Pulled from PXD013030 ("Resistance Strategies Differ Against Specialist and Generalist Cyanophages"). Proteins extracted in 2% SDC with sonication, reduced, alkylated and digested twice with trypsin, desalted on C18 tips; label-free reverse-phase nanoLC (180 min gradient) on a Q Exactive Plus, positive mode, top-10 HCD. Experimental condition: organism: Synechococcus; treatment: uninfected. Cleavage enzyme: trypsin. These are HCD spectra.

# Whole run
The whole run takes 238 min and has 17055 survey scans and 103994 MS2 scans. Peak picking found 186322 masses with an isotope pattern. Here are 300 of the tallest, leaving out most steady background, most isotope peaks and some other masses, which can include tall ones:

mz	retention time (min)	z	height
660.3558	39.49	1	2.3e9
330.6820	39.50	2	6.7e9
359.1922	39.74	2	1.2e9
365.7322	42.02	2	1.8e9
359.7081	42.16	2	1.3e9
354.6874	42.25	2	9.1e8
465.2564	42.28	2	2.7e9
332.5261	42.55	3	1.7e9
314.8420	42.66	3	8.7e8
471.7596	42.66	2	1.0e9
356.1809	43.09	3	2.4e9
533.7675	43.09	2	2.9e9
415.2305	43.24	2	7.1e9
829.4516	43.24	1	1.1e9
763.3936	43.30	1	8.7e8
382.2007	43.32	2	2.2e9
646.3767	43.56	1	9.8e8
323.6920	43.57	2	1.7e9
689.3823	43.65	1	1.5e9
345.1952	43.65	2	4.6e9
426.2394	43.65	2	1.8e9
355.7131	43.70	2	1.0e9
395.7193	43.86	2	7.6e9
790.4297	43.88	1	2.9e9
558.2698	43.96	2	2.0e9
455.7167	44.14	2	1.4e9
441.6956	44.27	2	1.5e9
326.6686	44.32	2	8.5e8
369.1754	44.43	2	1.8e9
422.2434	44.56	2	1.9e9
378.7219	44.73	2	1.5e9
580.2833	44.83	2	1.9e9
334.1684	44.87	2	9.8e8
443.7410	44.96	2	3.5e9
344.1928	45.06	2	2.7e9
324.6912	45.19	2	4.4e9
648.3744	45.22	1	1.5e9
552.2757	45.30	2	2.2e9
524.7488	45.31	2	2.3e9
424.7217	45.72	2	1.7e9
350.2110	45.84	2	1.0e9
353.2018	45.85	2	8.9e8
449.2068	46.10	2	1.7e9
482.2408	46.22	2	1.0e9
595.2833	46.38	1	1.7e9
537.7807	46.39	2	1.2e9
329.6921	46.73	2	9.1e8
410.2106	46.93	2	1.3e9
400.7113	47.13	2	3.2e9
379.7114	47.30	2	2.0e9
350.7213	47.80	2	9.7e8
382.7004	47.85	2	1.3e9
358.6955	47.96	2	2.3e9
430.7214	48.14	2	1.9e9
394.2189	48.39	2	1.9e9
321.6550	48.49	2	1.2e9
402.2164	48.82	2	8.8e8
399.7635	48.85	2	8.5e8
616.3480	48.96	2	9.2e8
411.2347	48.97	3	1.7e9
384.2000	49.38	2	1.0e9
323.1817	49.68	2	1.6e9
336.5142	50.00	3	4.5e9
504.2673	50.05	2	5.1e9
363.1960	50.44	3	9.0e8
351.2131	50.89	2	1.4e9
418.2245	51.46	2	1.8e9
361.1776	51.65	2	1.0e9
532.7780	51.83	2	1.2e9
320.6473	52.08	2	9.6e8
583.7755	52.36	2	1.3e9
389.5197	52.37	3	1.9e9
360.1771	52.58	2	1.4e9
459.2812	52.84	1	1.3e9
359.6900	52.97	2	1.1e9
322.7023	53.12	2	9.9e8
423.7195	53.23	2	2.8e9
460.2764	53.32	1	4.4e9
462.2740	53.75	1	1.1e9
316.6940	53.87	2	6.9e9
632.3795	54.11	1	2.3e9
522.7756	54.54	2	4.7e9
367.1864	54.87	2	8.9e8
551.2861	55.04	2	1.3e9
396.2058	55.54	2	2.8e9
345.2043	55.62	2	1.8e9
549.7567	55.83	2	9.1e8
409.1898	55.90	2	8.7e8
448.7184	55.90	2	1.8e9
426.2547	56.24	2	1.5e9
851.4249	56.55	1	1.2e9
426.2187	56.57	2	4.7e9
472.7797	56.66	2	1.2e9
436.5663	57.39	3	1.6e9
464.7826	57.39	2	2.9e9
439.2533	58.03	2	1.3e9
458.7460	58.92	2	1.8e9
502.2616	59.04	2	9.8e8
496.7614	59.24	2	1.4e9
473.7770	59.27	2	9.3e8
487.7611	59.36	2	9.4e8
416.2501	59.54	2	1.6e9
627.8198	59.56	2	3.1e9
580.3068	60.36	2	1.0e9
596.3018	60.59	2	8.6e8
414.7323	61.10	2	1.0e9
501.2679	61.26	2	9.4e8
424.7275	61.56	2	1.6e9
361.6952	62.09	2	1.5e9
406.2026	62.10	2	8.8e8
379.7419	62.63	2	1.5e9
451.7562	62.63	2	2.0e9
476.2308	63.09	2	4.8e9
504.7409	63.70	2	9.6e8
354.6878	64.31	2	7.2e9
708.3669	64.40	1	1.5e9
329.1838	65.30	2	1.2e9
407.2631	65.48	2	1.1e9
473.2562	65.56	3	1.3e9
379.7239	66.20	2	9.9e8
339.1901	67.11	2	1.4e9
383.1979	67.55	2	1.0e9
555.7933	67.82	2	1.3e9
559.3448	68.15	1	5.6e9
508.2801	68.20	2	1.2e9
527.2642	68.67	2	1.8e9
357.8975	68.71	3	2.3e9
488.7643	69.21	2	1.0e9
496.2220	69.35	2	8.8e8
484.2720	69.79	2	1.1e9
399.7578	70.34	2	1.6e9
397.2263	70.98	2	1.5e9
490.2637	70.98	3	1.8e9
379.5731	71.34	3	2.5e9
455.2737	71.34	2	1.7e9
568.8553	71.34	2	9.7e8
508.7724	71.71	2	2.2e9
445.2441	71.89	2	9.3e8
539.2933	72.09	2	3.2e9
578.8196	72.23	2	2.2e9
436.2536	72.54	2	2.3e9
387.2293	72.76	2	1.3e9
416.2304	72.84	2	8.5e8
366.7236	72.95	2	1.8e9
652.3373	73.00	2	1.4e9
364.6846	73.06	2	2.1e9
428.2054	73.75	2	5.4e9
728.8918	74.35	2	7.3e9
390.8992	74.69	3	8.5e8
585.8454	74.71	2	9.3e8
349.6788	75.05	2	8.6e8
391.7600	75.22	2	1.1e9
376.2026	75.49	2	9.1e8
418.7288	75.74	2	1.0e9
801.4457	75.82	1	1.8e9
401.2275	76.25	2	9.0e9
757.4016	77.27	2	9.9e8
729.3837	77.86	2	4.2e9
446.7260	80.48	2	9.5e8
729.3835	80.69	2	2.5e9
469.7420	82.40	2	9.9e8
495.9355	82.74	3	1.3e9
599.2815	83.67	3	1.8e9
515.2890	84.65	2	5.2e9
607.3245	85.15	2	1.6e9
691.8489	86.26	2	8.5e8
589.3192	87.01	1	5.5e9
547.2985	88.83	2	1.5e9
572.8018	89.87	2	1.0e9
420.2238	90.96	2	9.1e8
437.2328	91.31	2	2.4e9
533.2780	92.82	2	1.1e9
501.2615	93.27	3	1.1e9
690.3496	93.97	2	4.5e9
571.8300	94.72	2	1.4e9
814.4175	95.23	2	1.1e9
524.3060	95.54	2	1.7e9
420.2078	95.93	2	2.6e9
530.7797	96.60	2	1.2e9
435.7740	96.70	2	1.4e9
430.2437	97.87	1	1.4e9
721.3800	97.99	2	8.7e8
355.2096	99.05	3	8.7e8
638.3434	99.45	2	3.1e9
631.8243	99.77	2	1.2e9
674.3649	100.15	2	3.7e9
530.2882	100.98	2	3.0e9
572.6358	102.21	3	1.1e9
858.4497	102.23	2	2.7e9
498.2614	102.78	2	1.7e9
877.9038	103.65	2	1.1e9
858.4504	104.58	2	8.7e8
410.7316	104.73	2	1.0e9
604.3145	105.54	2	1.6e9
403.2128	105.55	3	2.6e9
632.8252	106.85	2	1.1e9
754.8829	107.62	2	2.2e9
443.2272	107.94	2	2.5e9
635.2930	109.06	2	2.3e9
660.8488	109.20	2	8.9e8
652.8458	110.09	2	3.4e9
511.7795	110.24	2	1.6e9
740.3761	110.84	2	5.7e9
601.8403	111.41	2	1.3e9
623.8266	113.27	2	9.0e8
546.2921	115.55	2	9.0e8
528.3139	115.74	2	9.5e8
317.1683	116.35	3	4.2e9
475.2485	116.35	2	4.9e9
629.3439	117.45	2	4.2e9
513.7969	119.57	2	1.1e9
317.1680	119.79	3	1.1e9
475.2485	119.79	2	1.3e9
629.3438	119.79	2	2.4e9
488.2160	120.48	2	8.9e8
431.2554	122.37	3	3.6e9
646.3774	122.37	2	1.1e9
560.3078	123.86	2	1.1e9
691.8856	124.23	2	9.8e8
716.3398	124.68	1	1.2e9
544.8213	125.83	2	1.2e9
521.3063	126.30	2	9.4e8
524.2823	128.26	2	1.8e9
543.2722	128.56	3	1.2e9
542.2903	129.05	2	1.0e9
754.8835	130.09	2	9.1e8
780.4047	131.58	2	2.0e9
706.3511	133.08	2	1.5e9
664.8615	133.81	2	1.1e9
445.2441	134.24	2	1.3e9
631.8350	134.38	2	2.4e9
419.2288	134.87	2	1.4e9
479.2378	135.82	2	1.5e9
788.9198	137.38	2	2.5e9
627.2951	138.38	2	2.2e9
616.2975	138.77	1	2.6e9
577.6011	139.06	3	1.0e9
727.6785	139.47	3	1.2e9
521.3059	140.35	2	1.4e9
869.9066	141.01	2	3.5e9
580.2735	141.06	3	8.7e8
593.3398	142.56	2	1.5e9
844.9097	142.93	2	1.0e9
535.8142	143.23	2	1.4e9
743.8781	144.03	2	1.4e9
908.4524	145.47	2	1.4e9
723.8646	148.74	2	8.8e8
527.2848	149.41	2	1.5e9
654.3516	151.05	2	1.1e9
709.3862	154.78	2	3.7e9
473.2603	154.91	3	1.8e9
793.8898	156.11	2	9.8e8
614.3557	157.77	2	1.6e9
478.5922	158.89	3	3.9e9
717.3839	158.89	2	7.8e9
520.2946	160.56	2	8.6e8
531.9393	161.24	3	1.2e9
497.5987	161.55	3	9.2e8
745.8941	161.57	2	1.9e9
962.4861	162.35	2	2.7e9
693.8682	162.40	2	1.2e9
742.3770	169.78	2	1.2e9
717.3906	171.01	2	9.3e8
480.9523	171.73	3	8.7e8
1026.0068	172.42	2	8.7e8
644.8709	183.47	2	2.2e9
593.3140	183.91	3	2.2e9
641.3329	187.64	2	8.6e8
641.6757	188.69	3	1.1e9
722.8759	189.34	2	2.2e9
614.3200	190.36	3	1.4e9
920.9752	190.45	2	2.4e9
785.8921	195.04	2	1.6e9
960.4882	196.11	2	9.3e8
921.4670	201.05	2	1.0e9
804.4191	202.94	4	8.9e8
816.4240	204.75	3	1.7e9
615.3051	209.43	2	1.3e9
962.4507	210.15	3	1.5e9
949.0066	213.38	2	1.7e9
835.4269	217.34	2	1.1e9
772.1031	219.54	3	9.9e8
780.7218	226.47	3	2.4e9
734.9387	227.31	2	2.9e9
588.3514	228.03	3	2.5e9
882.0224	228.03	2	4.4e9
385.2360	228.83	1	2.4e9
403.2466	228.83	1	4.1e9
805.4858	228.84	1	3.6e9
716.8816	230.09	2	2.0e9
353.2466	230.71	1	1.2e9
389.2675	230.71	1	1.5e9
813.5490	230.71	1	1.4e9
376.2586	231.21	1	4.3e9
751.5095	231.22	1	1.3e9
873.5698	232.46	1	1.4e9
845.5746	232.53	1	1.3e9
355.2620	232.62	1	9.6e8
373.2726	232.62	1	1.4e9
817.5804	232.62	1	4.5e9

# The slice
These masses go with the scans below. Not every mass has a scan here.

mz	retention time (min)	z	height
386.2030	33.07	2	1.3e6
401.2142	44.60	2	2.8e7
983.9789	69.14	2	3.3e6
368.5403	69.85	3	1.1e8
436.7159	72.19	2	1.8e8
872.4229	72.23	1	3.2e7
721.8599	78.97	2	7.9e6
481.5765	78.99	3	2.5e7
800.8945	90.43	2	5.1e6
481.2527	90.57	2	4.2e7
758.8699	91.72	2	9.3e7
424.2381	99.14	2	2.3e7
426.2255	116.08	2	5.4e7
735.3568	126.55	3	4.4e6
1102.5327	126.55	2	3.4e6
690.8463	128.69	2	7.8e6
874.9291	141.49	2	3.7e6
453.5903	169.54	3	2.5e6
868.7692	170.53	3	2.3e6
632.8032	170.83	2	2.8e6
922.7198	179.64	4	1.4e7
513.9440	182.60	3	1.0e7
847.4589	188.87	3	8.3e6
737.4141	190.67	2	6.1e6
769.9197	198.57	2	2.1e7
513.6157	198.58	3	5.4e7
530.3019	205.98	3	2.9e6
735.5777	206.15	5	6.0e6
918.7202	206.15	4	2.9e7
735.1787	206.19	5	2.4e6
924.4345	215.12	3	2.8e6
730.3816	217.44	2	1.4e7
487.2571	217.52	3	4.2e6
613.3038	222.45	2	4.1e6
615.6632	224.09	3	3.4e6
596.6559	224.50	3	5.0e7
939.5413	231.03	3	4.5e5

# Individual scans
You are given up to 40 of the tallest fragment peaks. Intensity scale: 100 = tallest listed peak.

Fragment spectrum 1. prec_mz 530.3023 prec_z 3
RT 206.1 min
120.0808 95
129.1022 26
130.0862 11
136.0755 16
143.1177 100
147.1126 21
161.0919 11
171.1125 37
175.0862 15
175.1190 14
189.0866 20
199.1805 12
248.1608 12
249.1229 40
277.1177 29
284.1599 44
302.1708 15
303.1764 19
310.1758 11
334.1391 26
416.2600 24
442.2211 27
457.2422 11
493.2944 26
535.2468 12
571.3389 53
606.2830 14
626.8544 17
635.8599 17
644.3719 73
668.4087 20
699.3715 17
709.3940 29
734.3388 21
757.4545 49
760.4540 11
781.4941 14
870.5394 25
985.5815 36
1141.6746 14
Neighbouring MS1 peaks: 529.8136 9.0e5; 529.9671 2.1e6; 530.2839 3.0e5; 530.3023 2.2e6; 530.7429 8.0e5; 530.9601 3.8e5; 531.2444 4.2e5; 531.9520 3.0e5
Plausible peptides: {"TSGIPILM[Oxidation]LTALGGTK": "tentative", "TSIGPILM[Oxidation]LTALGGTK": "tentative"}
Two adjacent residues could be the other way round.
Assigned peaks, taking the likeliest candidate: [(129.1022, "y1-H2O"), (147.1126, "y1"), (189.0866, "b2"), (248.1608, "y2"), (130.0862, "y1-NH3"), (161.0919, "a2"), (760.4540, "y8")]
Likely interfering peptide: STLLDLIAGR (2+), giving y1 175.1190, b3 302.1708, y3 303.1764, y4 416.2600, y6 644.3719, y7 757.4545, y8 870.5394

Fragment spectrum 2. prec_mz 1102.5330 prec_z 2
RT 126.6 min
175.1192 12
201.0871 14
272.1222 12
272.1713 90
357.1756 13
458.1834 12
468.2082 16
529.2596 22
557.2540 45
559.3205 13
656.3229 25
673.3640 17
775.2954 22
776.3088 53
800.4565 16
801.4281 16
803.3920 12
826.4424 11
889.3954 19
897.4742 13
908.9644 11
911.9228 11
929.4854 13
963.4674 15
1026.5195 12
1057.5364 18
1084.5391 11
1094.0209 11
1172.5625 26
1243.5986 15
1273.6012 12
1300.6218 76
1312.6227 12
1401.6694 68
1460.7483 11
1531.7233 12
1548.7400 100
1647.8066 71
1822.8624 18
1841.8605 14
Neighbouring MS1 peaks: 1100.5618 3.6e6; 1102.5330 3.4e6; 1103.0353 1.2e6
Plausible peptides: {"AEAEGVVFTGADQQQNSSIPR": "confident"}
Assigned peaks: [(1548.7400, "y14"), (272.1713, "y2"), (1300.6218, "y12"), (1647.8066, "y15"), (1401.6694, "y13"), (557.2540, "b6"), (1172.5625, "y10"), (656.3229, "b7"), (529.2596, "a6"), (1057.5364, "y9"), (673.3640, "y6"), (801.4281, "y7"), (1243.5986, "y11"), (201.0871, "b2"), (929.4854, "y8"), (357.1756, "internal AEGV"), (559.3205, "y5"), (175.1192, "y1"), (272.1222, "b3"), (458.1834, "b5"), (803.3920, "b8"), (1094.0209, "precursor-NH3²⁺")]

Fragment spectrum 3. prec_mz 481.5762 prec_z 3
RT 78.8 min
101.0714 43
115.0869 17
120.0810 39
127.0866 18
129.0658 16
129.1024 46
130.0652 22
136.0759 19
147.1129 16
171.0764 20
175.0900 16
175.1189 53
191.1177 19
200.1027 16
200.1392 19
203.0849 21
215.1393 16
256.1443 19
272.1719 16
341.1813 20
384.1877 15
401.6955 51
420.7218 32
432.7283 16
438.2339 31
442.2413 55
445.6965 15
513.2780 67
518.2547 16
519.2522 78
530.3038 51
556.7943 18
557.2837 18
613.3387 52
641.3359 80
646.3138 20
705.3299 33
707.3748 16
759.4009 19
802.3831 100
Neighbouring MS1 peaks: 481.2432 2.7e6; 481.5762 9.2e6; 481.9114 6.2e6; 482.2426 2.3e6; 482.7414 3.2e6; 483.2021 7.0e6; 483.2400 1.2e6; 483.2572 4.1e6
Plausible peptides: {"RGVEAQPWTQDR": "confident"}
Assigned peaks: [(802.3831, "y6"), (641.3359, "b6"), (519.2522, "y4"), (513.2780, "b5"), (442.2413, "b4"), (175.1189, "y1"), (613.3387, "a6"), (401.6955, "y6²⁺"), (101.0714, "immonium Q"), (705.3299, "y5"), (200.1027, "internal AQ")]

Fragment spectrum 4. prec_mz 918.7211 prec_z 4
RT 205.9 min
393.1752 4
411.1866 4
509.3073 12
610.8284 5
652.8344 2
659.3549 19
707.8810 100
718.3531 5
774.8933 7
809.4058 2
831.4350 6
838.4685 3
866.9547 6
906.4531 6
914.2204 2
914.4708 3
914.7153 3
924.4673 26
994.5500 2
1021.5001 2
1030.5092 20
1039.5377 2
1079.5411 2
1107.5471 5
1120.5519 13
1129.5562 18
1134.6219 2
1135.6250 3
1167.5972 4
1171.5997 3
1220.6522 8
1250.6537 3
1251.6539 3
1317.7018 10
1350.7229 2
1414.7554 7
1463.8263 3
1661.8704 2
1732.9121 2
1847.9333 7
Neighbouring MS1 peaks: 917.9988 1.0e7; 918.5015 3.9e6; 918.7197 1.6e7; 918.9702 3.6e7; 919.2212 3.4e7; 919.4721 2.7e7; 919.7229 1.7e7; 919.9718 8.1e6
Plausible peptides: {"DSERPEIVLQHMLIADPDPTPPPEGVSLEPPAPK": "fairly confident"}
Assigned peaks: [(707.8810, "y14²⁺"), (924.4673, "b16²⁺"), (1030.5092, "b18²⁺"), (659.3549, "y13²⁺"), (1129.5562, "b20²⁺"), (1120.5519, "b20-H2O²⁺"), (509.3073, "y5"), (1317.7018, "y13"), (1220.6522, "y12"), (1847.9333, "b16"), (1414.7554, "y14"), (774.8933, "b13²⁺"), (831.4350, "b14²⁺"), (866.9547, "b15²⁺"), (610.8284, "y12²⁺"), (718.3531, "b12²⁺"), (411.1866, "internal PDPT"), (1167.5972, "b10"), (914.4708, "precursor-NH3⁴⁺"), (838.4685, "y8"), (914.7153, "precursor-NH3⁴⁺ 13C"), (994.5500, "y10"), (652.8344, "b11²⁺"), (1039.5377, "b9"), (1661.8704, "b14"), (1021.5001, "b18-H2O²⁺"), (914.2204, "precursor-H2O⁴⁺"), (1732.9121, "b15")]

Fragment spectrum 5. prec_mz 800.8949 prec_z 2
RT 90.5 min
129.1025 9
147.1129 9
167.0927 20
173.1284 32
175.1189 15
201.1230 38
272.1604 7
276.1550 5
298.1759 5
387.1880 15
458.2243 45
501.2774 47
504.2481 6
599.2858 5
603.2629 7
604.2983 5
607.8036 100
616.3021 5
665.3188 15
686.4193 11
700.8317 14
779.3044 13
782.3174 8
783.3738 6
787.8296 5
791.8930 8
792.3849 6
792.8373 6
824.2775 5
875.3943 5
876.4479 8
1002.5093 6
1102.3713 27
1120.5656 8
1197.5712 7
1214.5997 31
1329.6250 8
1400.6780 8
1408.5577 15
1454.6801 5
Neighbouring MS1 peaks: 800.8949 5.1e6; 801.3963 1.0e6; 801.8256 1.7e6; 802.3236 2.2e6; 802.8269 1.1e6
Plausible peptides: unknown

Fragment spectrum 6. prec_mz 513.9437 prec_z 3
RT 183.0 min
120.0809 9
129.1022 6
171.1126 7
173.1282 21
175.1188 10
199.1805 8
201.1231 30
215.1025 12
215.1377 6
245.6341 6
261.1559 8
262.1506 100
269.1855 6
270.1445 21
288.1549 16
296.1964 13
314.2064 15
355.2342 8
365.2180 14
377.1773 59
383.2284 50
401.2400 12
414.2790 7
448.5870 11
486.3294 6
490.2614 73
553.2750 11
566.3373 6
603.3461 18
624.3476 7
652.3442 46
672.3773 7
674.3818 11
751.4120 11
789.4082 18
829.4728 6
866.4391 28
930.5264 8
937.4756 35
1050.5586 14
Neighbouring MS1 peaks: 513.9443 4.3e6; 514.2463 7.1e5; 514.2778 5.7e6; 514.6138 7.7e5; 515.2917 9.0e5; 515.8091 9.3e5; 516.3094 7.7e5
Plausible peptides: {"KGFYGVVDALIN[Deamidated]SR": "confident"}
Assigned peaks: [(262.1506, "y2"), (490.2614, "y4"), (377.1773, "y3"), (652.3442, "b6"), (937.4756, "b9"), (866.4391, "b8"), (789.4082, "y7"), (603.3461, "y5"), (1050.5586, "b10"), (215.1025, "internal VD"), (553.2750, "b5"), (751.4120, "b7"), (674.3818, "y6"), (175.1188, "y1"), (120.0809, "immonium F"), (624.3476, "a6"), (245.6341, "y4²⁺")]

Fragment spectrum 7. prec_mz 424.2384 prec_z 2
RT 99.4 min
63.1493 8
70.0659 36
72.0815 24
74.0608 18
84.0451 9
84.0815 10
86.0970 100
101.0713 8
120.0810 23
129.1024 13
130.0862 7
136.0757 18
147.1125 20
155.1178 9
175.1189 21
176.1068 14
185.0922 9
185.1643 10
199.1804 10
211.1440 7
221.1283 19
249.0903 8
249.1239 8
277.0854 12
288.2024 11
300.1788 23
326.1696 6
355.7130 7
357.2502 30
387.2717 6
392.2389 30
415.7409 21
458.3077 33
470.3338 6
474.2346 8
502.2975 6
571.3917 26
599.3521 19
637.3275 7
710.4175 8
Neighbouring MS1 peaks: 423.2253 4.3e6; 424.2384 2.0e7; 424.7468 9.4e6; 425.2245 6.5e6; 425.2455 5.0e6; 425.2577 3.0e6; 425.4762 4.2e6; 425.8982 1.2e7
Plausible peptides: {"M[Oxidation]ELGLIR": "confident"}
Assigned peaks: [(86.0970, "immonium L/I"), (458.3077, "y4"), (392.2389, "precursor-CH4SO²⁺"), (571.3917, "y5"), (175.1189, "y1"), (277.0854, "b2"), (288.2024, "y2"), (84.0451, "immonium E-H2O"), (249.0903, "a2"), (326.1696, "b3-CH4SO")]

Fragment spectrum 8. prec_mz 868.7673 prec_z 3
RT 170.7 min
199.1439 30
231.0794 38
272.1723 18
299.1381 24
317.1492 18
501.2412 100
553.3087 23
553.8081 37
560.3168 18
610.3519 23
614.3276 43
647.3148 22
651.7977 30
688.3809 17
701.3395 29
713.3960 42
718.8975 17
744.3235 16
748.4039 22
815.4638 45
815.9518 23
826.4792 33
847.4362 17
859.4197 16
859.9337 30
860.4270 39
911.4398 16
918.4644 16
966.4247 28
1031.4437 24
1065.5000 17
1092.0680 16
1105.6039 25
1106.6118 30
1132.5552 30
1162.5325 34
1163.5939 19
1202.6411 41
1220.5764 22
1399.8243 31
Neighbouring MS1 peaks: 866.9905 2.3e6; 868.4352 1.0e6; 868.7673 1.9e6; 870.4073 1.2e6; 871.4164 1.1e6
Plausible peptides: not identified

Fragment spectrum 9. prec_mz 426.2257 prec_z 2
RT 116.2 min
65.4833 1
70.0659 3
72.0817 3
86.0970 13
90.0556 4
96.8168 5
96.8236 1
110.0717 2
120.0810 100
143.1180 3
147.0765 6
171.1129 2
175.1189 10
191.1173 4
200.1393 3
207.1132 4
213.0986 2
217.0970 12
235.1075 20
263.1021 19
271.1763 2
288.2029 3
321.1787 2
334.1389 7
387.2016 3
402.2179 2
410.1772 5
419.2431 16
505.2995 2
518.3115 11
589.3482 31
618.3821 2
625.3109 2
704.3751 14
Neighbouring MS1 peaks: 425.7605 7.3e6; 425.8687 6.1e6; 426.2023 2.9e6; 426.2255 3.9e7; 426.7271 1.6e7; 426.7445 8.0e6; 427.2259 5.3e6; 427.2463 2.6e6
Plausible peptides: {"FDAVMLR": "confident"}
Assigned peaks: [(120.0810, "immonium F"), (589.3482, "y5"), (235.1075, "a2"), (263.1021, "b2"), (419.2431, "y3"), (704.3751, "y6"), (86.0970, "immonium L/I"), (518.3115, "y4"), (175.1189, "y1"), (334.1389, "b3"), (143.1180, "internal AV-CO"), (72.0817, "immonium V"), (288.2029, "y2"), (271.1763, "y2-NH3"), (402.2179, "y3-NH3"), (171.1129, "internal AV")]

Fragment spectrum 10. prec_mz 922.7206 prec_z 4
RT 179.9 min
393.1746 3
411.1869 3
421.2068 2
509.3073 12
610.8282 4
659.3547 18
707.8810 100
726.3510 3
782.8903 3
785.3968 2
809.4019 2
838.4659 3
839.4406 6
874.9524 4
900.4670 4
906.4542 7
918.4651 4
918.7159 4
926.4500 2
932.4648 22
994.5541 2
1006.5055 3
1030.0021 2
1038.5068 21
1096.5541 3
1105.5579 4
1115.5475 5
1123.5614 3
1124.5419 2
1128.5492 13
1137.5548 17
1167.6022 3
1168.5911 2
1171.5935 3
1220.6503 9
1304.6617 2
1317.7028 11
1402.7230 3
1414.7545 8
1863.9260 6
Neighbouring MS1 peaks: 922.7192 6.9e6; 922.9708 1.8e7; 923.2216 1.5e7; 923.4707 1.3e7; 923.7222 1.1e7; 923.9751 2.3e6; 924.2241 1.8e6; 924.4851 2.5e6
Relative to scan 4, this peptide measures about 16.00 Da heavier. Shared peaks include that scan's y8, y10, y12, y12²⁺, y13, y13²⁺, y14 and y14²⁺. Moved by the same mass, divided by the ion's charge: that scan's b12²⁺ to 726.3510, b13²⁺ to 782.8903, b14²⁺ to 839.4406, b15²⁺ to 874.9524, b16 to 1863.9260.
Plausible peptides: {"DSERPEIVLQHM[Oxidation]LIADPDPTPPPEGVSLEPPAPK": "fairly confident"}
Assigned peaks: [(707.8810, "y14²⁺"), (932.4648, "b16²⁺"), (1038.5068, "b18²⁺"), (659.3547, "y13²⁺"), (1137.5548, "b20²⁺"), (1128.5492, "b20-H2O²⁺"), (509.3073, "y5"), (1317.7028, "y13"), (1220.6503, "y12"), (1414.7545, "y14"), (1863.9260, "b16"), (839.4406, "b14²⁺"), (874.9524, "b15²⁺"), (610.8282, "y12²⁺"), (918.7159, "precursor-NH3⁴⁺ 13C"), (918.4651, "precursor-NH3⁴⁺"), (782.8903, "b13²⁺"), (411.1869, "internal PDPT"), (1167.6022, "b10"), (838.4659, "y8"), (726.3510, "b12²⁺"), (994.5541, "y10"), (926.4500, "b8"), (1304.6617, "b11"), (421.2068, "internal PPPE")]

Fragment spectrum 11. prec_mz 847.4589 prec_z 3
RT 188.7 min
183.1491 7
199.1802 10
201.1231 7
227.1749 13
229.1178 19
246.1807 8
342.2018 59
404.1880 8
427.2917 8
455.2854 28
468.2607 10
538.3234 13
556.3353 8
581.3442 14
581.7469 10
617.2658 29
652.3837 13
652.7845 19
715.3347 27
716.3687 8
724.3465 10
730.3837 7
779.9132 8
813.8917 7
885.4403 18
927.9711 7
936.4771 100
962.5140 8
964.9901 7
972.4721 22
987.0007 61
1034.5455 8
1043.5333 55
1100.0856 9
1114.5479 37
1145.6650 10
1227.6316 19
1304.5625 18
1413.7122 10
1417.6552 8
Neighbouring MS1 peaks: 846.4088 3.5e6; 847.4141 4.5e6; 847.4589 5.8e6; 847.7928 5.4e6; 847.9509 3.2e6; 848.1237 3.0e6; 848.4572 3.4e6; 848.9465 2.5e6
Plausible peptides: {"IDLLLTPTDSNPDQRPIYLEVK": "fairly confident"}
Assigned peaks: [(936.4771, "y16²⁺"), (987.0007, "y17²⁺"), (342.2018, "b3"), (1043.5333, "y18²⁺"), (455.2854, "b4"), (229.1178, "b2"), (227.1749, "internal LL"), (1145.6650, "y9"), (199.1802, "internal LL-CO"), (1100.0856, "y19²⁺"), (246.1807, "y2"), (1034.5455, "y18-H2O²⁺"), (779.9132, "y13²⁺"), (427.2917, "a4"), (927.9711, "y16-NH3²⁺"), (201.1231, "a2")]

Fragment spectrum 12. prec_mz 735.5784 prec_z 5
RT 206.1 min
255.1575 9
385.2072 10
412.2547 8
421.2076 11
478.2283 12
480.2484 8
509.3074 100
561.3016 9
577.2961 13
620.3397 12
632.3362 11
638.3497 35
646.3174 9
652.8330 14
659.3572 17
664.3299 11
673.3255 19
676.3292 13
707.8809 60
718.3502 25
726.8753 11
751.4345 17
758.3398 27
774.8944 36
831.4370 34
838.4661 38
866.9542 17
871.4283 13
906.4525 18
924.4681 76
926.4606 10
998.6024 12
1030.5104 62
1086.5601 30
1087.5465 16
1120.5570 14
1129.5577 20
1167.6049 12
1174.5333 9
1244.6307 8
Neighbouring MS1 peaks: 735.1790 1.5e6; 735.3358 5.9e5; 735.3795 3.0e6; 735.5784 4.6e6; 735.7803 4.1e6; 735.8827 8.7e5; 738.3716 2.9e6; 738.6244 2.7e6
Plausible peptides: {"DSERPEIVLQHMLIADPDPTPPPEGVSLEPPAPK with an M+2 precursor": "fairly confident"}
Assigned peaks: [(509.3074, "y5"), (924.4681, "b16²⁺"), (1030.5104, "b18²⁺"), (707.8809, "y14²⁺"), (838.4661, "y8"), (774.8944, "b13²⁺"), (638.3497, "y6"), (831.4370, "b14²⁺"), (718.3502, "b12²⁺"), (1129.5577, "b20²⁺"), (866.9542, "b15²⁺"), (751.4345, "y7"), (659.3572, "y13²⁺"), (1087.5465, "b30³⁺"), (652.8330, "b11²⁺"), (1120.5570, "b20-H2O²⁺"), (577.2961, "internal PPPEGV"), (620.3397, "y6-H2O"), (478.2283, "internal PPPEG"), (1167.6049, "b10"), (421.2076, "internal PPPE"), (926.4606, "b8"), (255.1575, "y5²⁺"), (1244.6307, "y24-NH3²⁺"), (480.2484, "internal PPEGV"), (412.2547, "y4")]

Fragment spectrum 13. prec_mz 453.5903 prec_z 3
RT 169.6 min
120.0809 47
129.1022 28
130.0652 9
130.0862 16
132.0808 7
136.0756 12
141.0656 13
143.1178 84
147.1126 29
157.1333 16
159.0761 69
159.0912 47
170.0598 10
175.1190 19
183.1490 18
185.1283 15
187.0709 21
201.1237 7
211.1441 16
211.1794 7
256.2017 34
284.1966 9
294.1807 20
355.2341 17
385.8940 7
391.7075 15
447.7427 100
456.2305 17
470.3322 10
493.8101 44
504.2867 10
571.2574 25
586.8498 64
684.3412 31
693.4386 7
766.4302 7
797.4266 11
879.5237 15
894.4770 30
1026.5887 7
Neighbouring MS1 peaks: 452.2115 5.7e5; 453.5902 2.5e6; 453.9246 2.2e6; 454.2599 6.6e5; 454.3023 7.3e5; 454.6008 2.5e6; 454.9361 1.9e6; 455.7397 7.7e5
Plausible peptides: {"DAWNRPVLLFK": "fairly confident"}
Assigned peaks: [(159.0761, "a2"), (586.8498, "y9²⁺"), (120.0809, "immonium F"), (159.0912, "immonium W"), (493.8101, "y8²⁺"), (147.1126, "y1"), (129.1022, "y1-H2O"), (187.0709, "b2"), (294.1807, "y2"), (130.0862, "y1-NH3")]

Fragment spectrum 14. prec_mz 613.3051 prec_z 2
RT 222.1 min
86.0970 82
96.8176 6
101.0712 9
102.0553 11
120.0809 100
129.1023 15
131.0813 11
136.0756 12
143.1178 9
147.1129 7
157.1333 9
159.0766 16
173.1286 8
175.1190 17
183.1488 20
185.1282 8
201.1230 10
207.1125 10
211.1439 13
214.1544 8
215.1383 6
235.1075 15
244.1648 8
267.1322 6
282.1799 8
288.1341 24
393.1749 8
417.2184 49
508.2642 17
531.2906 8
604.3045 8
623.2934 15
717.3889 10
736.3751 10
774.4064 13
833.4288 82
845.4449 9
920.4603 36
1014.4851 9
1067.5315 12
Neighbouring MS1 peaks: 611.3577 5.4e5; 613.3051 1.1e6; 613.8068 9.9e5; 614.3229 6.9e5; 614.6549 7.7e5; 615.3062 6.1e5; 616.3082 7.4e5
Plausible peptides: {"GTFSPLDWFR": "confident"}
Assigned peaks: [(120.0809, "immonium F"), (86.0970, "immonium L/I"), (833.4288, "y6"), (417.2184, "y6²⁺"), (920.4603, "y7"), (288.1341, "b3-H2O"), (183.1488, "internal PL-CO"), (175.1190, "y1"), (508.2642, "y3"), (159.0766, "b2"), (623.2934, "y4"), (235.1075, "internal FS"), (211.1439, "internal PL"), (1067.5315, "y8"), (131.0813, "a2"), (207.1125, "internal FS-CO"), (736.3751, "y5"), (604.3045, "precursor-H2O²⁺"), (393.1749, "b4")]

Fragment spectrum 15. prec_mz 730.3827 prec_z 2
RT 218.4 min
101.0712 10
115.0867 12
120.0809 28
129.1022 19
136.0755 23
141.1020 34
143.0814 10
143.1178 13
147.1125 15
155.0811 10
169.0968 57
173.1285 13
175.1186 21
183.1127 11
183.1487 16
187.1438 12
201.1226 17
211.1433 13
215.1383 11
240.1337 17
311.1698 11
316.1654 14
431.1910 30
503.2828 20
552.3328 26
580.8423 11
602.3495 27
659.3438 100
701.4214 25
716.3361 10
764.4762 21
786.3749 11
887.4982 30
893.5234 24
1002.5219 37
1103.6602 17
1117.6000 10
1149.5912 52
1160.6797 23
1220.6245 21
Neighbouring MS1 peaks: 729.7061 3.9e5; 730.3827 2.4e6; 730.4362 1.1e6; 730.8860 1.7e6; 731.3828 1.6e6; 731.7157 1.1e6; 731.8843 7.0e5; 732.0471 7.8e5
Plausible peptides: {"AAPAFDWVVDQLK": "confident"}
Assigned peaks: [(659.3438, "y11²⁺"), (169.0968, "internal AP"), (1149.5912, "y9"), (1002.5219, "y8"), (141.1020, "internal AP-CO"), (431.1910, "internal PAFD"), (887.4982, "y7"), (120.0809, "immonium F"), (602.3495, "y5"), (701.4214, "y6"), (1220.6245, "y10"), (503.2828, "y4"), (129.1022, "y1-H2O"), (240.1337, "b3"), (147.1125, "y1"), (316.1654, "internal PAF"), (115.0867, "a2"), (311.1698, "b4"), (716.3361, "internal PAFDWV"), (101.0712, "immonium Q"), (143.0814, "b2")]

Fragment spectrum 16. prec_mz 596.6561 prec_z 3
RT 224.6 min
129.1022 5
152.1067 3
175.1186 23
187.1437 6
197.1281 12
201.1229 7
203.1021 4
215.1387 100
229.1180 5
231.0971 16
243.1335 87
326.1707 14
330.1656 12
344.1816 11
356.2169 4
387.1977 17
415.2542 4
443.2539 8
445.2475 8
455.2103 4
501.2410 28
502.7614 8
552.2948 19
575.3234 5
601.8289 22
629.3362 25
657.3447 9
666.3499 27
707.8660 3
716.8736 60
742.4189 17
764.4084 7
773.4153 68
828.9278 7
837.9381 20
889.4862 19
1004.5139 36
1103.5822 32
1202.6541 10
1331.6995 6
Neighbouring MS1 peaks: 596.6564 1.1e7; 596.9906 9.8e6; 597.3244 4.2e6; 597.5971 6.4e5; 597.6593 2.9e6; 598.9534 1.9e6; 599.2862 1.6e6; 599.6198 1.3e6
Plausible peptides: {"LELTEVVDFLKNPDR": "confident"}
Assigned peaks: [(215.1387, "a2"), (243.1335, "b2"), (773.4153, "y13²⁺"), (716.8736, "y12²⁺"), (1004.5139, "y8"), (1103.5822, "y9"), (501.2410, "y4"), (666.3499, "y11²⁺"), (629.3362, "y5"), (175.1186, "y1"), (601.8289, "y10²⁺"), (837.9381, "y14²⁺"), (889.4862, "y7"), (552.2948, "y9²⁺"), (387.1977, "y3"), (742.4189, "y6"), (231.0971, "internal TE"), (326.1707, "internal ELT-H2O"), (330.1656, "internal TEV"), (344.1816, "internal ELT"), (1202.6541, "y10"), (657.3447, "y11-H2O²⁺"), (502.7614, "y8²⁺"), (445.2475, "y7²⁺"), (764.4084, "y13-H2O²⁺"), (201.1229, "internal EV-CO"), (828.9278, "y14-H2O²⁺"), (1331.6995, "y11"), (229.1180, "internal EV"), (356.2169, "b3"), (203.1021, "internal TE-CO"), (707.8660, "y12-H2O²⁺")]

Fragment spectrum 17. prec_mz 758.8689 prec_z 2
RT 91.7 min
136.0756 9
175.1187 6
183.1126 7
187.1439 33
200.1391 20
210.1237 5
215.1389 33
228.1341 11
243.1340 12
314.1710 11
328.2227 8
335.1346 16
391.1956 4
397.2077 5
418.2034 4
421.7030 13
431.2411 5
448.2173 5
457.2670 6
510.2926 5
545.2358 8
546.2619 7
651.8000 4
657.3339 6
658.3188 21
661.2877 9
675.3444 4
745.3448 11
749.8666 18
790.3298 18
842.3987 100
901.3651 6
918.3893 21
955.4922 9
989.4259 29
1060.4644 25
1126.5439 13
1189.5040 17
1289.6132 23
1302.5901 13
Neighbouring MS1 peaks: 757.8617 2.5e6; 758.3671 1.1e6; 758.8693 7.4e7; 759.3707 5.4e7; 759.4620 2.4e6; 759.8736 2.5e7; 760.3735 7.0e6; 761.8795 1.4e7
Plausible peptides: {"TILEAAQEDDQQR": "confident"}
Assigned peaks: [(215.1389, "b2"), (187.1439, "a2"), (989.4259, "y8"), (1060.4644, "y9"), (918.3893, "y7"), (790.3298, "y6"), (1189.5040, "y10"), (1302.5901, "y11"), (243.1340, "internal LE"), (314.1710, "internal LEA"), (661.2877, "y5"), (328.2227, "b3"), (546.2619, "y4"), (457.2670, "b4"), (175.1187, "y1"), (901.3651, "y7-NH3"), (510.2926, "b5-H2O"), (651.8000, "y11²⁺")]
Likely interfering peptide: QVYGNLPPTENER (2+), giving b2 228.1341, b3 391.1956, y3 418.2034, b4 448.2173, b6 675.3444, y6 745.3448, y7 842.3987, y10 1126.5439, y11 1289.6132

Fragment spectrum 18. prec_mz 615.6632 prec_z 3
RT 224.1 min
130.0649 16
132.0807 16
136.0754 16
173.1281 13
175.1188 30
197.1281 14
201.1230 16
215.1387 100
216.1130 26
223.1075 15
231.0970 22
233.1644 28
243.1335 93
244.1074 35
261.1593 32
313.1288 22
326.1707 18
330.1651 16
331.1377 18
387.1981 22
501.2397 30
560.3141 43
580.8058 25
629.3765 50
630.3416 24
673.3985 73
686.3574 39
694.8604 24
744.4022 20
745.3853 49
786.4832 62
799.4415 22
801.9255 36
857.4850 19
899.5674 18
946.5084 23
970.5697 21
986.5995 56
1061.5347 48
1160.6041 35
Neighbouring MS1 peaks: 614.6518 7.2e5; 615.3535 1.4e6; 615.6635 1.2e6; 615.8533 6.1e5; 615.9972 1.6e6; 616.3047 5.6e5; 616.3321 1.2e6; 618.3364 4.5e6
Compared with scan 16, this peptide measures about 57.02 Da heavier. Shared peaks include scan 16's b2, y1, y3 and y4. Shifted by that mass: scan 16's y5 to 686.3574, y6 to 799.4415, y7 to 946.5084, y8 to 1061.5347, y9 to 1160.6041.
Plausible peptides: {"LELTEVVDFLK[Carbamidomethyl]NPDR": "leaning"}
Assigned peaks: [(215.1387, "a2"), (243.1335, "b2"), (745.3853, "y12²⁺"), (1061.5347, "y8"), (560.3141, "internal FLK[Carbamidomethyl]N"), (686.3574, "y5"), (801.9255, "y13²⁺"), (1160.6041, "y9"), (261.1593, "internal FL"), (175.1188, "y1"), (501.2397, "y4"), (233.1644, "internal FL-CO"), (580.8058, "y9²⁺"), (630.3416, "y10²⁺"), (694.8604, "y11²⁺"), (946.5084, "y7"), (231.0970, "internal TE"), (387.1981, "y3"), (799.4415, "y6"), (330.1651, "internal TEV")]

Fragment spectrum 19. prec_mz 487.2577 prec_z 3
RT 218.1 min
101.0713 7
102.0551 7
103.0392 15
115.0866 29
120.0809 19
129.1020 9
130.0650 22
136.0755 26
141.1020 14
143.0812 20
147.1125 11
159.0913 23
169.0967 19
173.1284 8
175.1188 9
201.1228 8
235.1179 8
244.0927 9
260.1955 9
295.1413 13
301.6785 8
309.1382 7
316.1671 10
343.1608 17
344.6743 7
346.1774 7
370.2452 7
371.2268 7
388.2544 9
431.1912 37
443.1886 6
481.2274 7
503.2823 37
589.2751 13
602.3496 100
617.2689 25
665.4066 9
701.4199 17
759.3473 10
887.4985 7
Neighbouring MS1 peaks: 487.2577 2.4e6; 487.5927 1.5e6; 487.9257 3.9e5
Same neutral mass as scan 15, at another charge and at about the same time. Shared peaks include that scan's b2, y1, y4, y5, y6 and y7.
Plausible peptides: {"AAPAFDWVVDQLK": "confident"}
Assigned peaks: [(602.3496, "y5"), (431.1912, "internal PAFD"), (503.2823, "y4"), (115.0866, "a2"), (617.2689, "internal PAFDW"), (159.0913, "immonium W"), (143.0812, "b2"), (169.0967, "internal AP"), (120.0809, "immonium F"), (701.4199, "y6"), (343.1608, "internal VDQ"), (141.1020, "internal AP-CO"), (147.1125, "y1"), (759.3473, "b7"), (316.1671, "internal PAF"), (260.1955, "y2"), (388.2544, "y3"), (244.0927, "internal DQ"), (129.1020, "y1-H2O"), (301.6785, "y5²⁺"), (370.2452, "y3-H2O"), (101.0713, "immonium Q"), (371.2268, "y3-NH3"), (887.4985, "y7")]

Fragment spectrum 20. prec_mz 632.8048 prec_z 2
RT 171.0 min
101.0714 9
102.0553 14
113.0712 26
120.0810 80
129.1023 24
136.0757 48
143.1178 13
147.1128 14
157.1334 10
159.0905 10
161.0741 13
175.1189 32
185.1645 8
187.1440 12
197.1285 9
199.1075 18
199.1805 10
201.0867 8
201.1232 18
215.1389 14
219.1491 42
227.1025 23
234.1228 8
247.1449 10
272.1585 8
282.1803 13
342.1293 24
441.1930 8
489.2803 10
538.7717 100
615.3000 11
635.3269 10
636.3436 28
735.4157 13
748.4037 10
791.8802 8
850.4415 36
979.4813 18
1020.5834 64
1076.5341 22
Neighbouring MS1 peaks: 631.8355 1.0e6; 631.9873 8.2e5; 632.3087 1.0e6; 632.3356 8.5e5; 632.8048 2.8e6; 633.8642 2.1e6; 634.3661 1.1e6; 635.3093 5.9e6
Plausible peptides: {"GMPEDVFNSLR": "confident"}
Assigned peaks: [(538.7717, "y9²⁺"), (120.0810, "immonium F"), (219.1491, "internal VF-CO"), (850.4415, "y7"), (175.1189, "y1"), (636.3436, "y5"), (342.1293, "internal PED"), (227.1025, "internal PE"), (1076.5341, "y9"), (979.4813, "y8"), (201.1232, "internal SL"), (199.1075, "internal PE-CO"), (102.0553, "immonium E"), (161.0741, "a2"), (735.4157, "y6"), (489.2803, "y4"), (247.1449, "internal VF")]

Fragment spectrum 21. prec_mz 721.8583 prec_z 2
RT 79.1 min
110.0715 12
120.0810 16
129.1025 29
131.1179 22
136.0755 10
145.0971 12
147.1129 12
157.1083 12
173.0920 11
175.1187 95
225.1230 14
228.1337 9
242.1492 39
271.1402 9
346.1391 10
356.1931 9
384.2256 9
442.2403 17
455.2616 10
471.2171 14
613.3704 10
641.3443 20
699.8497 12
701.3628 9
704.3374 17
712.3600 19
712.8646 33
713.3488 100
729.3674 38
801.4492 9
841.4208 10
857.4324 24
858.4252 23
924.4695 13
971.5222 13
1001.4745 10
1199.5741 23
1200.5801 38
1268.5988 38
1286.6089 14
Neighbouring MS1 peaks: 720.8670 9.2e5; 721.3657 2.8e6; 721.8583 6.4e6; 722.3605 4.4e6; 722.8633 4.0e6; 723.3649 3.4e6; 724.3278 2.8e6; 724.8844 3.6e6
Plausible peptides: {"RGVEAQPWTQDR": "fairly confident"}
Assigned peaks: [(713.3488, "precursor-NH3²⁺"), (175.1187, "y1"), (1268.5988, "b11"), (442.2403, "b4"), (1286.6089, "y11"), (924.4695, "b8"), (157.1083, "y1-H2O"), (1001.4745, "y8")]

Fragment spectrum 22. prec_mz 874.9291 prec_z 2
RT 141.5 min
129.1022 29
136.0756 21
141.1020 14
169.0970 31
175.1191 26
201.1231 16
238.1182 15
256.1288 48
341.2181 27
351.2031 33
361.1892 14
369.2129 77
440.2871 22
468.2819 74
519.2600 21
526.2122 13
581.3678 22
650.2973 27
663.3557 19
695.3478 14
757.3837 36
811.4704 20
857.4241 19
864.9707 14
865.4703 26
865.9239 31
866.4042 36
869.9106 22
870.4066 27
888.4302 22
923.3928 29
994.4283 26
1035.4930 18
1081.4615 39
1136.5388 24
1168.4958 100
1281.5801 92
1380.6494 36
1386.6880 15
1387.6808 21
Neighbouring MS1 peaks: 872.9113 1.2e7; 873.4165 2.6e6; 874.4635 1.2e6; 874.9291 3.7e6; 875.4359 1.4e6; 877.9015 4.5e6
Plausible peptides: {"PASLVISSASADMGPSMK": "confident"}
Assigned peaks: [(1168.4958, "y12"), (1281.5801, "y13"), (369.2129, "b4"), (468.2819, "b5"), (256.1288, "b3"), (1081.4615, "y11"), (1380.6494, "y14"), (351.2031, "b4-H2O"), (865.9239, "precursor-H2O²⁺"), (169.0970, "b2"), (923.3928, "y9"), (129.1022, "y1-H2O"), (341.2181, "a4"), (650.2973, "y6"), (994.4283, "y10"), (440.2871, "a5"), (581.3678, "b6"), (519.2600, "y5"), (201.1231, "internal SL"), (238.1182, "b3-H2O"), (141.1020, "a2")]

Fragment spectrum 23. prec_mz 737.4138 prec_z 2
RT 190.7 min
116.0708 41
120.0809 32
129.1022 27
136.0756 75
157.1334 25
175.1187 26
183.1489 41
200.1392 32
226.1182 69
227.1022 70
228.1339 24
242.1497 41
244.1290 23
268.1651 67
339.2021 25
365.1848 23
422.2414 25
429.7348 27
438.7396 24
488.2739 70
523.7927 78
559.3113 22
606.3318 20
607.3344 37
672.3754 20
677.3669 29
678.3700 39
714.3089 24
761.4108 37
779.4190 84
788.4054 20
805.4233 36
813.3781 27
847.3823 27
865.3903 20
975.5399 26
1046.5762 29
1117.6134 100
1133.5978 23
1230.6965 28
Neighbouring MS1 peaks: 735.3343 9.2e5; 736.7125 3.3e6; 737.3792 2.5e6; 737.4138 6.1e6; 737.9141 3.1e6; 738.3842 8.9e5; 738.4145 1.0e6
Plausible peptides: {"HGWLIATPVAAIQP": "confident"}
Assigned peaks: [(1117.6134, "b11"), (779.4190, "b7"), (523.7927, "b10²⁺"), (227.1022, "y2-NH3"), (488.2739, "b9²⁺"), (226.1182, "y2-H2O"), (268.1651, "internal PVA"), (242.1497, "internal IQ"), (116.0708, "y1"), (678.3700, "b6"), (607.3344, "b5"), (761.4108, "b7-H2O"), (1046.5762, "b10"), (1230.6965, "b12"), (429.7348, "b8-H2O²⁺"), (975.5399, "b9"), (339.2021, "y3-H2O"), (438.7396, "b8²⁺"), (244.1290, "y2"), (559.3113, "b11²⁺")]

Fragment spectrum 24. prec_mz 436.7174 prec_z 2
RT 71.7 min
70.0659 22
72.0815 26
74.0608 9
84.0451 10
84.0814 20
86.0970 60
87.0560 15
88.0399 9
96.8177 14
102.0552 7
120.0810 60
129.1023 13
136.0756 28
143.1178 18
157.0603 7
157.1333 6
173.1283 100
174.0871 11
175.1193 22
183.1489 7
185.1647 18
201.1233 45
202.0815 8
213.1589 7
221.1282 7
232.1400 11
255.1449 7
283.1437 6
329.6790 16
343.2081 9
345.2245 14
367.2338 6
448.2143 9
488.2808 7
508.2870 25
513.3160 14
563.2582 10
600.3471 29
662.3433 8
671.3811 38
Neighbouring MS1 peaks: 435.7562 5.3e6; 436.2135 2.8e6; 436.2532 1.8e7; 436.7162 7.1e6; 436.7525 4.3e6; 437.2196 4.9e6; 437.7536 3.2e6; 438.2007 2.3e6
Plausible peptides: {"NSYYLGR": "fairly confident"}
Assigned peaks: [(86.0970, "immonium L/I"), (136.0756, "immonium Y"), (508.2870, "y4"), (175.1193, "y1"), (87.0560, "a1"), (345.2245, "y3"), (174.0871, "a2"), (232.1400, "y2"), (202.0815, "b2")]

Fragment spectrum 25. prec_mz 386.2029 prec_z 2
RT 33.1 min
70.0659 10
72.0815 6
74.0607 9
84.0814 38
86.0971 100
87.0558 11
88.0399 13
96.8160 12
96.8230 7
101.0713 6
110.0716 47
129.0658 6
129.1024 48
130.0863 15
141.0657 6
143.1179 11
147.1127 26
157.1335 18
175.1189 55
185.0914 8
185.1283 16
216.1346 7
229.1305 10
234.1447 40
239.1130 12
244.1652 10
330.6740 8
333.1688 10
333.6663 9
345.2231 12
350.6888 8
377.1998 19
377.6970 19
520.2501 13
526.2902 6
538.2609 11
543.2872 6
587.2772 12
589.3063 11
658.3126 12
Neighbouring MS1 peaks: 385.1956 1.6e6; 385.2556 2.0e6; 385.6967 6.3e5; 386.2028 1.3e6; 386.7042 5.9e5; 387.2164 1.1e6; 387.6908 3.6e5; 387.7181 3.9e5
Plausible peptides: {"HTIADSK": "fairly confident"}
Assigned peaks: [(86.0971, "immonium L/I"), (129.1024, "y1-H2O"), (110.0716, "immonium H"), (234.1447, "y2"), (84.0814, "immonium K-NH3"), (147.1127, "y1"), (377.6970, "precursor-NH3²⁺"), (377.1998, "precursor-H2O²⁺"), (157.1335, "internal IA-CO"), (185.1283, "internal IA"), (130.0863, "y1-NH3"), (88.0399, "immonium D"), (520.2501, "b5-H2O"), (239.1130, "b2"), (538.2609, "b5"), (74.0607, "immonium T"), (216.1346, "y2-H2O")]

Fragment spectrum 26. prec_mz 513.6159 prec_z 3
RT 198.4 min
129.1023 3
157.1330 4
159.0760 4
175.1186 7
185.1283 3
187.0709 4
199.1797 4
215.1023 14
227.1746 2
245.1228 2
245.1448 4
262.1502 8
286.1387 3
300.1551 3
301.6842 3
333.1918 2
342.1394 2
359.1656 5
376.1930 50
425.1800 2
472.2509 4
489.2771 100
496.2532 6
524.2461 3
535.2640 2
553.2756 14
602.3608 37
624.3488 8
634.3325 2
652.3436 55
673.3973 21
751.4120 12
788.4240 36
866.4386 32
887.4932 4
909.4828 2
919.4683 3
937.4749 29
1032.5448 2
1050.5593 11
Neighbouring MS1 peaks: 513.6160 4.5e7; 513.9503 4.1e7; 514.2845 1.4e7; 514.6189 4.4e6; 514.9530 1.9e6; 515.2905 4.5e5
Relative to scan 6, this peptide measures about 0.98 Da lighter. Recurring here: that scan's b5, b6, b7, b8, b9, b10, y1 and y2. Moved by the same mass, divided by the ion's charge: scan 6's y3 to 376.1930, y4 to 489.2771, y4²⁺ to 245.1448, y5 to 602.3608, y6 to 673.3973.
Plausible peptides: {"KGFYGVVDALINSR": "confident"}
Assigned peaks: [(489.2771, "y4"), (652.3436, "b6"), (376.1930, "y3"), (602.3608, "y5"), (788.4240, "y7"), (866.4386, "b8"), (937.4749, "b9"), (673.3973, "y6"), (215.1023, "internal VD"), (553.2756, "b5"), (751.4120, "b7"), (1050.5593, "b10"), (624.3488, "a6"), (262.1502, "y2"), (175.1186, "y1"), (496.2532, "b4"), (359.1656, "y3-NH3"), (157.1330, "internal AL-CO"), (199.1797, "internal LI-CO"), (472.2509, "y4-NH3"), (245.1448, "y4²⁺"), (159.0760, "internal DA-CO"), (187.0709, "internal DA"), (887.4932, "y8"), (301.6842, "y5²⁺"), (286.1387, "internal VDA"), (919.4683, "b9-H2O"), (185.1283, "internal AL"), (300.1551, "internal DAL"), (425.1800, "internal GFYG"), (634.3325, "b6-H2O"), (909.4828, "a9"), (227.1746, "internal LI"), (333.1918, "b3"), (245.1228, "y2-NH3"), (535.2640, "b5-H2O"), (1032.5448, "b10-H2O")]

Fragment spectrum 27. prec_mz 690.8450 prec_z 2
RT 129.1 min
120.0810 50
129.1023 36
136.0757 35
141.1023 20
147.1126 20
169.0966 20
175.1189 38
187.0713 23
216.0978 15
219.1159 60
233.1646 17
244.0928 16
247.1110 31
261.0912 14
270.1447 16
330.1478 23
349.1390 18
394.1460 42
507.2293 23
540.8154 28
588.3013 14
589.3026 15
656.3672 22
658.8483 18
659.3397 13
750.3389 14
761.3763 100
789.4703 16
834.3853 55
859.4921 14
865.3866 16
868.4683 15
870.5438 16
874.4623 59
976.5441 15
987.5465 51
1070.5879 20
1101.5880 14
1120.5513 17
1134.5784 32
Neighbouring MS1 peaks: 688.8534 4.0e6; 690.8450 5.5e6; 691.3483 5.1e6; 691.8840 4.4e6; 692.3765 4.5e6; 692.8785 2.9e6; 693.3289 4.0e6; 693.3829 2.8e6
Plausible peptides: {"M[Oxidation]VM[Oxidation]LLAGEESIR": "fairly confident"}
Assigned peaks: [(761.3763, "y7"), (219.1159, "a2"), (874.4623, "y8"), (987.5465, "y9"), (394.1460, "b3"), (175.1189, "y1"), (1134.5784, "y10"), (247.1110, "b2"), (330.1478, "b3-CH4SO"), (507.2293, "b4"), (187.0713, "internal GE"), (1070.5879, "y10-CH4SO"), (658.8483, "precursor-CH4SO²⁺")]

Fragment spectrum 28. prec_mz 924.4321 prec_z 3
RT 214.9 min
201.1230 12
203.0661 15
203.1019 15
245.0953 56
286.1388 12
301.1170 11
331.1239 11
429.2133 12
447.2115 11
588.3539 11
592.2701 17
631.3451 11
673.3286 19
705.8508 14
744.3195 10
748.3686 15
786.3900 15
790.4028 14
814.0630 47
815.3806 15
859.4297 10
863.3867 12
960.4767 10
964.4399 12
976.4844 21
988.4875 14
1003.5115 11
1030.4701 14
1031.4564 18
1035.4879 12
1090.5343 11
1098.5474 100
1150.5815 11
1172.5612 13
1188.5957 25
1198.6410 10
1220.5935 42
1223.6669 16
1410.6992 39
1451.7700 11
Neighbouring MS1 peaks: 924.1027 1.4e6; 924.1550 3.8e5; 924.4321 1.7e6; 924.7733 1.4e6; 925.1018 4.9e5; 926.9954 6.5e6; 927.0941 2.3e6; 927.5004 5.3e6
Plausible peptides: {"SDQPM[Oxidation]PFSFGLHPYFNVSDLAQTR with an M+1 precursor": "fairly confident"}
Assigned peaks: [(1098.5474, "y19²⁺"), (814.0630, "y21³⁺"), (1220.5935, "y21²⁺"), (1410.6992, "y12"), (1188.5957, "y21-CH4SO²⁺"), (976.4844, "y17²⁺"), (203.0661, "b2"), (790.4028, "y7"), (705.8508, "y12²⁺"), (331.1239, "b3"), (1150.5815, "y10"), (1003.5115, "y9"), (859.4297, "y15²⁺")]

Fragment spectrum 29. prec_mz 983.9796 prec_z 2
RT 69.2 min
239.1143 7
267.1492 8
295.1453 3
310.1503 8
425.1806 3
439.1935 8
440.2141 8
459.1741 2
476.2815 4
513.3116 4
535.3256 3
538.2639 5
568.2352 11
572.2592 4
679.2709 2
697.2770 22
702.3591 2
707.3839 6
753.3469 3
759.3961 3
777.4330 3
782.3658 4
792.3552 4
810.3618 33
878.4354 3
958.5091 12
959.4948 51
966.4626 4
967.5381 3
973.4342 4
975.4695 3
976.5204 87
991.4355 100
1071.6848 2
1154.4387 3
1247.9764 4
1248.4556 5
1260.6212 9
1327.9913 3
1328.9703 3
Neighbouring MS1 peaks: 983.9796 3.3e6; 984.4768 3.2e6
Plausible peptides: unidentified

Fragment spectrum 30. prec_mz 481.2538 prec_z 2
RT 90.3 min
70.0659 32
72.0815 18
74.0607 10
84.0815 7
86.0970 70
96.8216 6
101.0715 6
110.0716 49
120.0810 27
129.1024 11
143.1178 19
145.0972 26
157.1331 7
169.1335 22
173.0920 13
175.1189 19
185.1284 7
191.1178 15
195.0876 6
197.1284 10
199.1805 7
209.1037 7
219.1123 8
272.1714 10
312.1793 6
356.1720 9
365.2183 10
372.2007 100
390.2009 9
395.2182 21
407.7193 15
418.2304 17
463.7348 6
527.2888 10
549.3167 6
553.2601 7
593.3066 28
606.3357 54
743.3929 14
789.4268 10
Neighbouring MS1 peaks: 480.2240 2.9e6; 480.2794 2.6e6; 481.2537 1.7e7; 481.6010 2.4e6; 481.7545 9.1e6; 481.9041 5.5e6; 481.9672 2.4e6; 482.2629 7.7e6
Plausible peptides: unassigned

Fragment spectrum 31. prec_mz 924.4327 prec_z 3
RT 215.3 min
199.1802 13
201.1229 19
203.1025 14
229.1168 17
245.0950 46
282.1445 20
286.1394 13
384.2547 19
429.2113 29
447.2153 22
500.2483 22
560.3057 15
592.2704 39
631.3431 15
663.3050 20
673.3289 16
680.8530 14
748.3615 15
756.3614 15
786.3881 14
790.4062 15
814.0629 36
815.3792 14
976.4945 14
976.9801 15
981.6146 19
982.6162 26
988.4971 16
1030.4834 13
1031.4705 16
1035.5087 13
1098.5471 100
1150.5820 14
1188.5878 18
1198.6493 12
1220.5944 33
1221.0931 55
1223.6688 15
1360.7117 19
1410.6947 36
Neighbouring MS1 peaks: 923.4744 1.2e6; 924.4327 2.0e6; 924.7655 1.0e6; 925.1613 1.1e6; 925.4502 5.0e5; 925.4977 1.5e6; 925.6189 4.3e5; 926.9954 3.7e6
Plausible peptides: {"SDQPM[Oxidation]PFSFGLHPYFNVSDLAQTR with an M+1 precursor": "leaning", "SDQ[Deamidated]PM[Oxidation]PFSFGLHPYFNVSDLAQTR": "doubtful"}
Deamidation and a 13C precursor both add about 1 Da.
Assigned peaks, taking the likeliest candidate: [(1098.5471, "y19²⁺"), (1221.0931, "y21²⁺ 13C"), (814.0629, "y21³⁺"), (1410.6947, "y12"), (1220.5944, "y21²⁺"), (1188.5878, "y21-CH4SO²⁺"), (790.4062, "y7"), (976.4945, "y17²⁺"), (1150.5820, "y10")]

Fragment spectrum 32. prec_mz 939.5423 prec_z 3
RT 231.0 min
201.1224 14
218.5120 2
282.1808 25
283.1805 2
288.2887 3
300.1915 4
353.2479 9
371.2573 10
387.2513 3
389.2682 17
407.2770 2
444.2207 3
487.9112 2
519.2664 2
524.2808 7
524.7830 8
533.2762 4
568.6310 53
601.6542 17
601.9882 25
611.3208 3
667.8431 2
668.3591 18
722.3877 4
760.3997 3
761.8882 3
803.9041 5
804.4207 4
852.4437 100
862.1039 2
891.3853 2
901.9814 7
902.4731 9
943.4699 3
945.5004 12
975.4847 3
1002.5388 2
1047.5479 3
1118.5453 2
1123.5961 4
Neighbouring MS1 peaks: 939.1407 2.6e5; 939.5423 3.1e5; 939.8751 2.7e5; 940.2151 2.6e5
Plausible peptides: unidentified

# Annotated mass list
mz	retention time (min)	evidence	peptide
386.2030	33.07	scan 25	HTIADSK
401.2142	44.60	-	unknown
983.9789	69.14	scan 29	unknown
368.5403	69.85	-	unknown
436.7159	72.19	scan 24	NSYYLGR
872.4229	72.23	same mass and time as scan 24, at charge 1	NSYYLGR
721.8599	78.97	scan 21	RGVEAQPWTQDR
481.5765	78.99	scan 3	RGVEAQPWTQDR
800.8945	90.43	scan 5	unknown
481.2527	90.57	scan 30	unknown
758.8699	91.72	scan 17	TILEAAQEDDQQR
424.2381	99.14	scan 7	M[Oxidation]ELGLIR
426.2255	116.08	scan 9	FDAVMLR
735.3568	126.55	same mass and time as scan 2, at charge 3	AEAEGVVFTGADQQQNSSIPR
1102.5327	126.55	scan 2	AEAEGVVFTGADQQQNSSIPR
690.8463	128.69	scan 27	M[Oxidation]VM[Oxidation]LLAGEESIR
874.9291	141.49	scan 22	PASLVISSASADMGPSMK
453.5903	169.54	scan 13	DAWNRPVLLFK
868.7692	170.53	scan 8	unknown
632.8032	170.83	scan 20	GMPEDVFNSLR
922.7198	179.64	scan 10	DSERPEIVLQHM[Oxidation]LIADPDPTPPPEGVSLEPPAPK
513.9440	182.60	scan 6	KGFYGVVDALIN[Deamidated]SR
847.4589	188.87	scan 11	IDLLLTPTDSNPDQRPIYLEVK
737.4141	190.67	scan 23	HGWLIATPVAAIQP
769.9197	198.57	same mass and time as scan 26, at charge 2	KGFYGVVDALINSR
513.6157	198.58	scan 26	KGFYGVVDALINSR
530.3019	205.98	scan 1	TSGIPILM[Oxidation]LTALGGTK (only a guess)
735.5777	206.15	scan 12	DSERPEIVLQHMLIADPDPTPPPEGVSLEPPAPK with an M+2 precursor
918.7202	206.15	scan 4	DSERPEIVLQHMLIADPDPTPPPEGVSLEPPAPK
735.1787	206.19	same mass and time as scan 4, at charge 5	DSERPEIVLQHMLIADPDPTPPPEGVSLEPPAPK
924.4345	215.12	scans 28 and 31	SDQPM[Oxidation]PFSFGLHPYFNVSDLAQTR with an M+1 precursor
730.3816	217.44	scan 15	AAPAFDWVVDQLK
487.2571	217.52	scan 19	AAPAFDWVVDQLK
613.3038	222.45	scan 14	GTFSPLDWFR
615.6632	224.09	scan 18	LELTEVVDFLK[Carbamidomethyl]NPDR (uncertain)
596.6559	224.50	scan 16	LELTEVVDFLKNPDR
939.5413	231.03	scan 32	unknown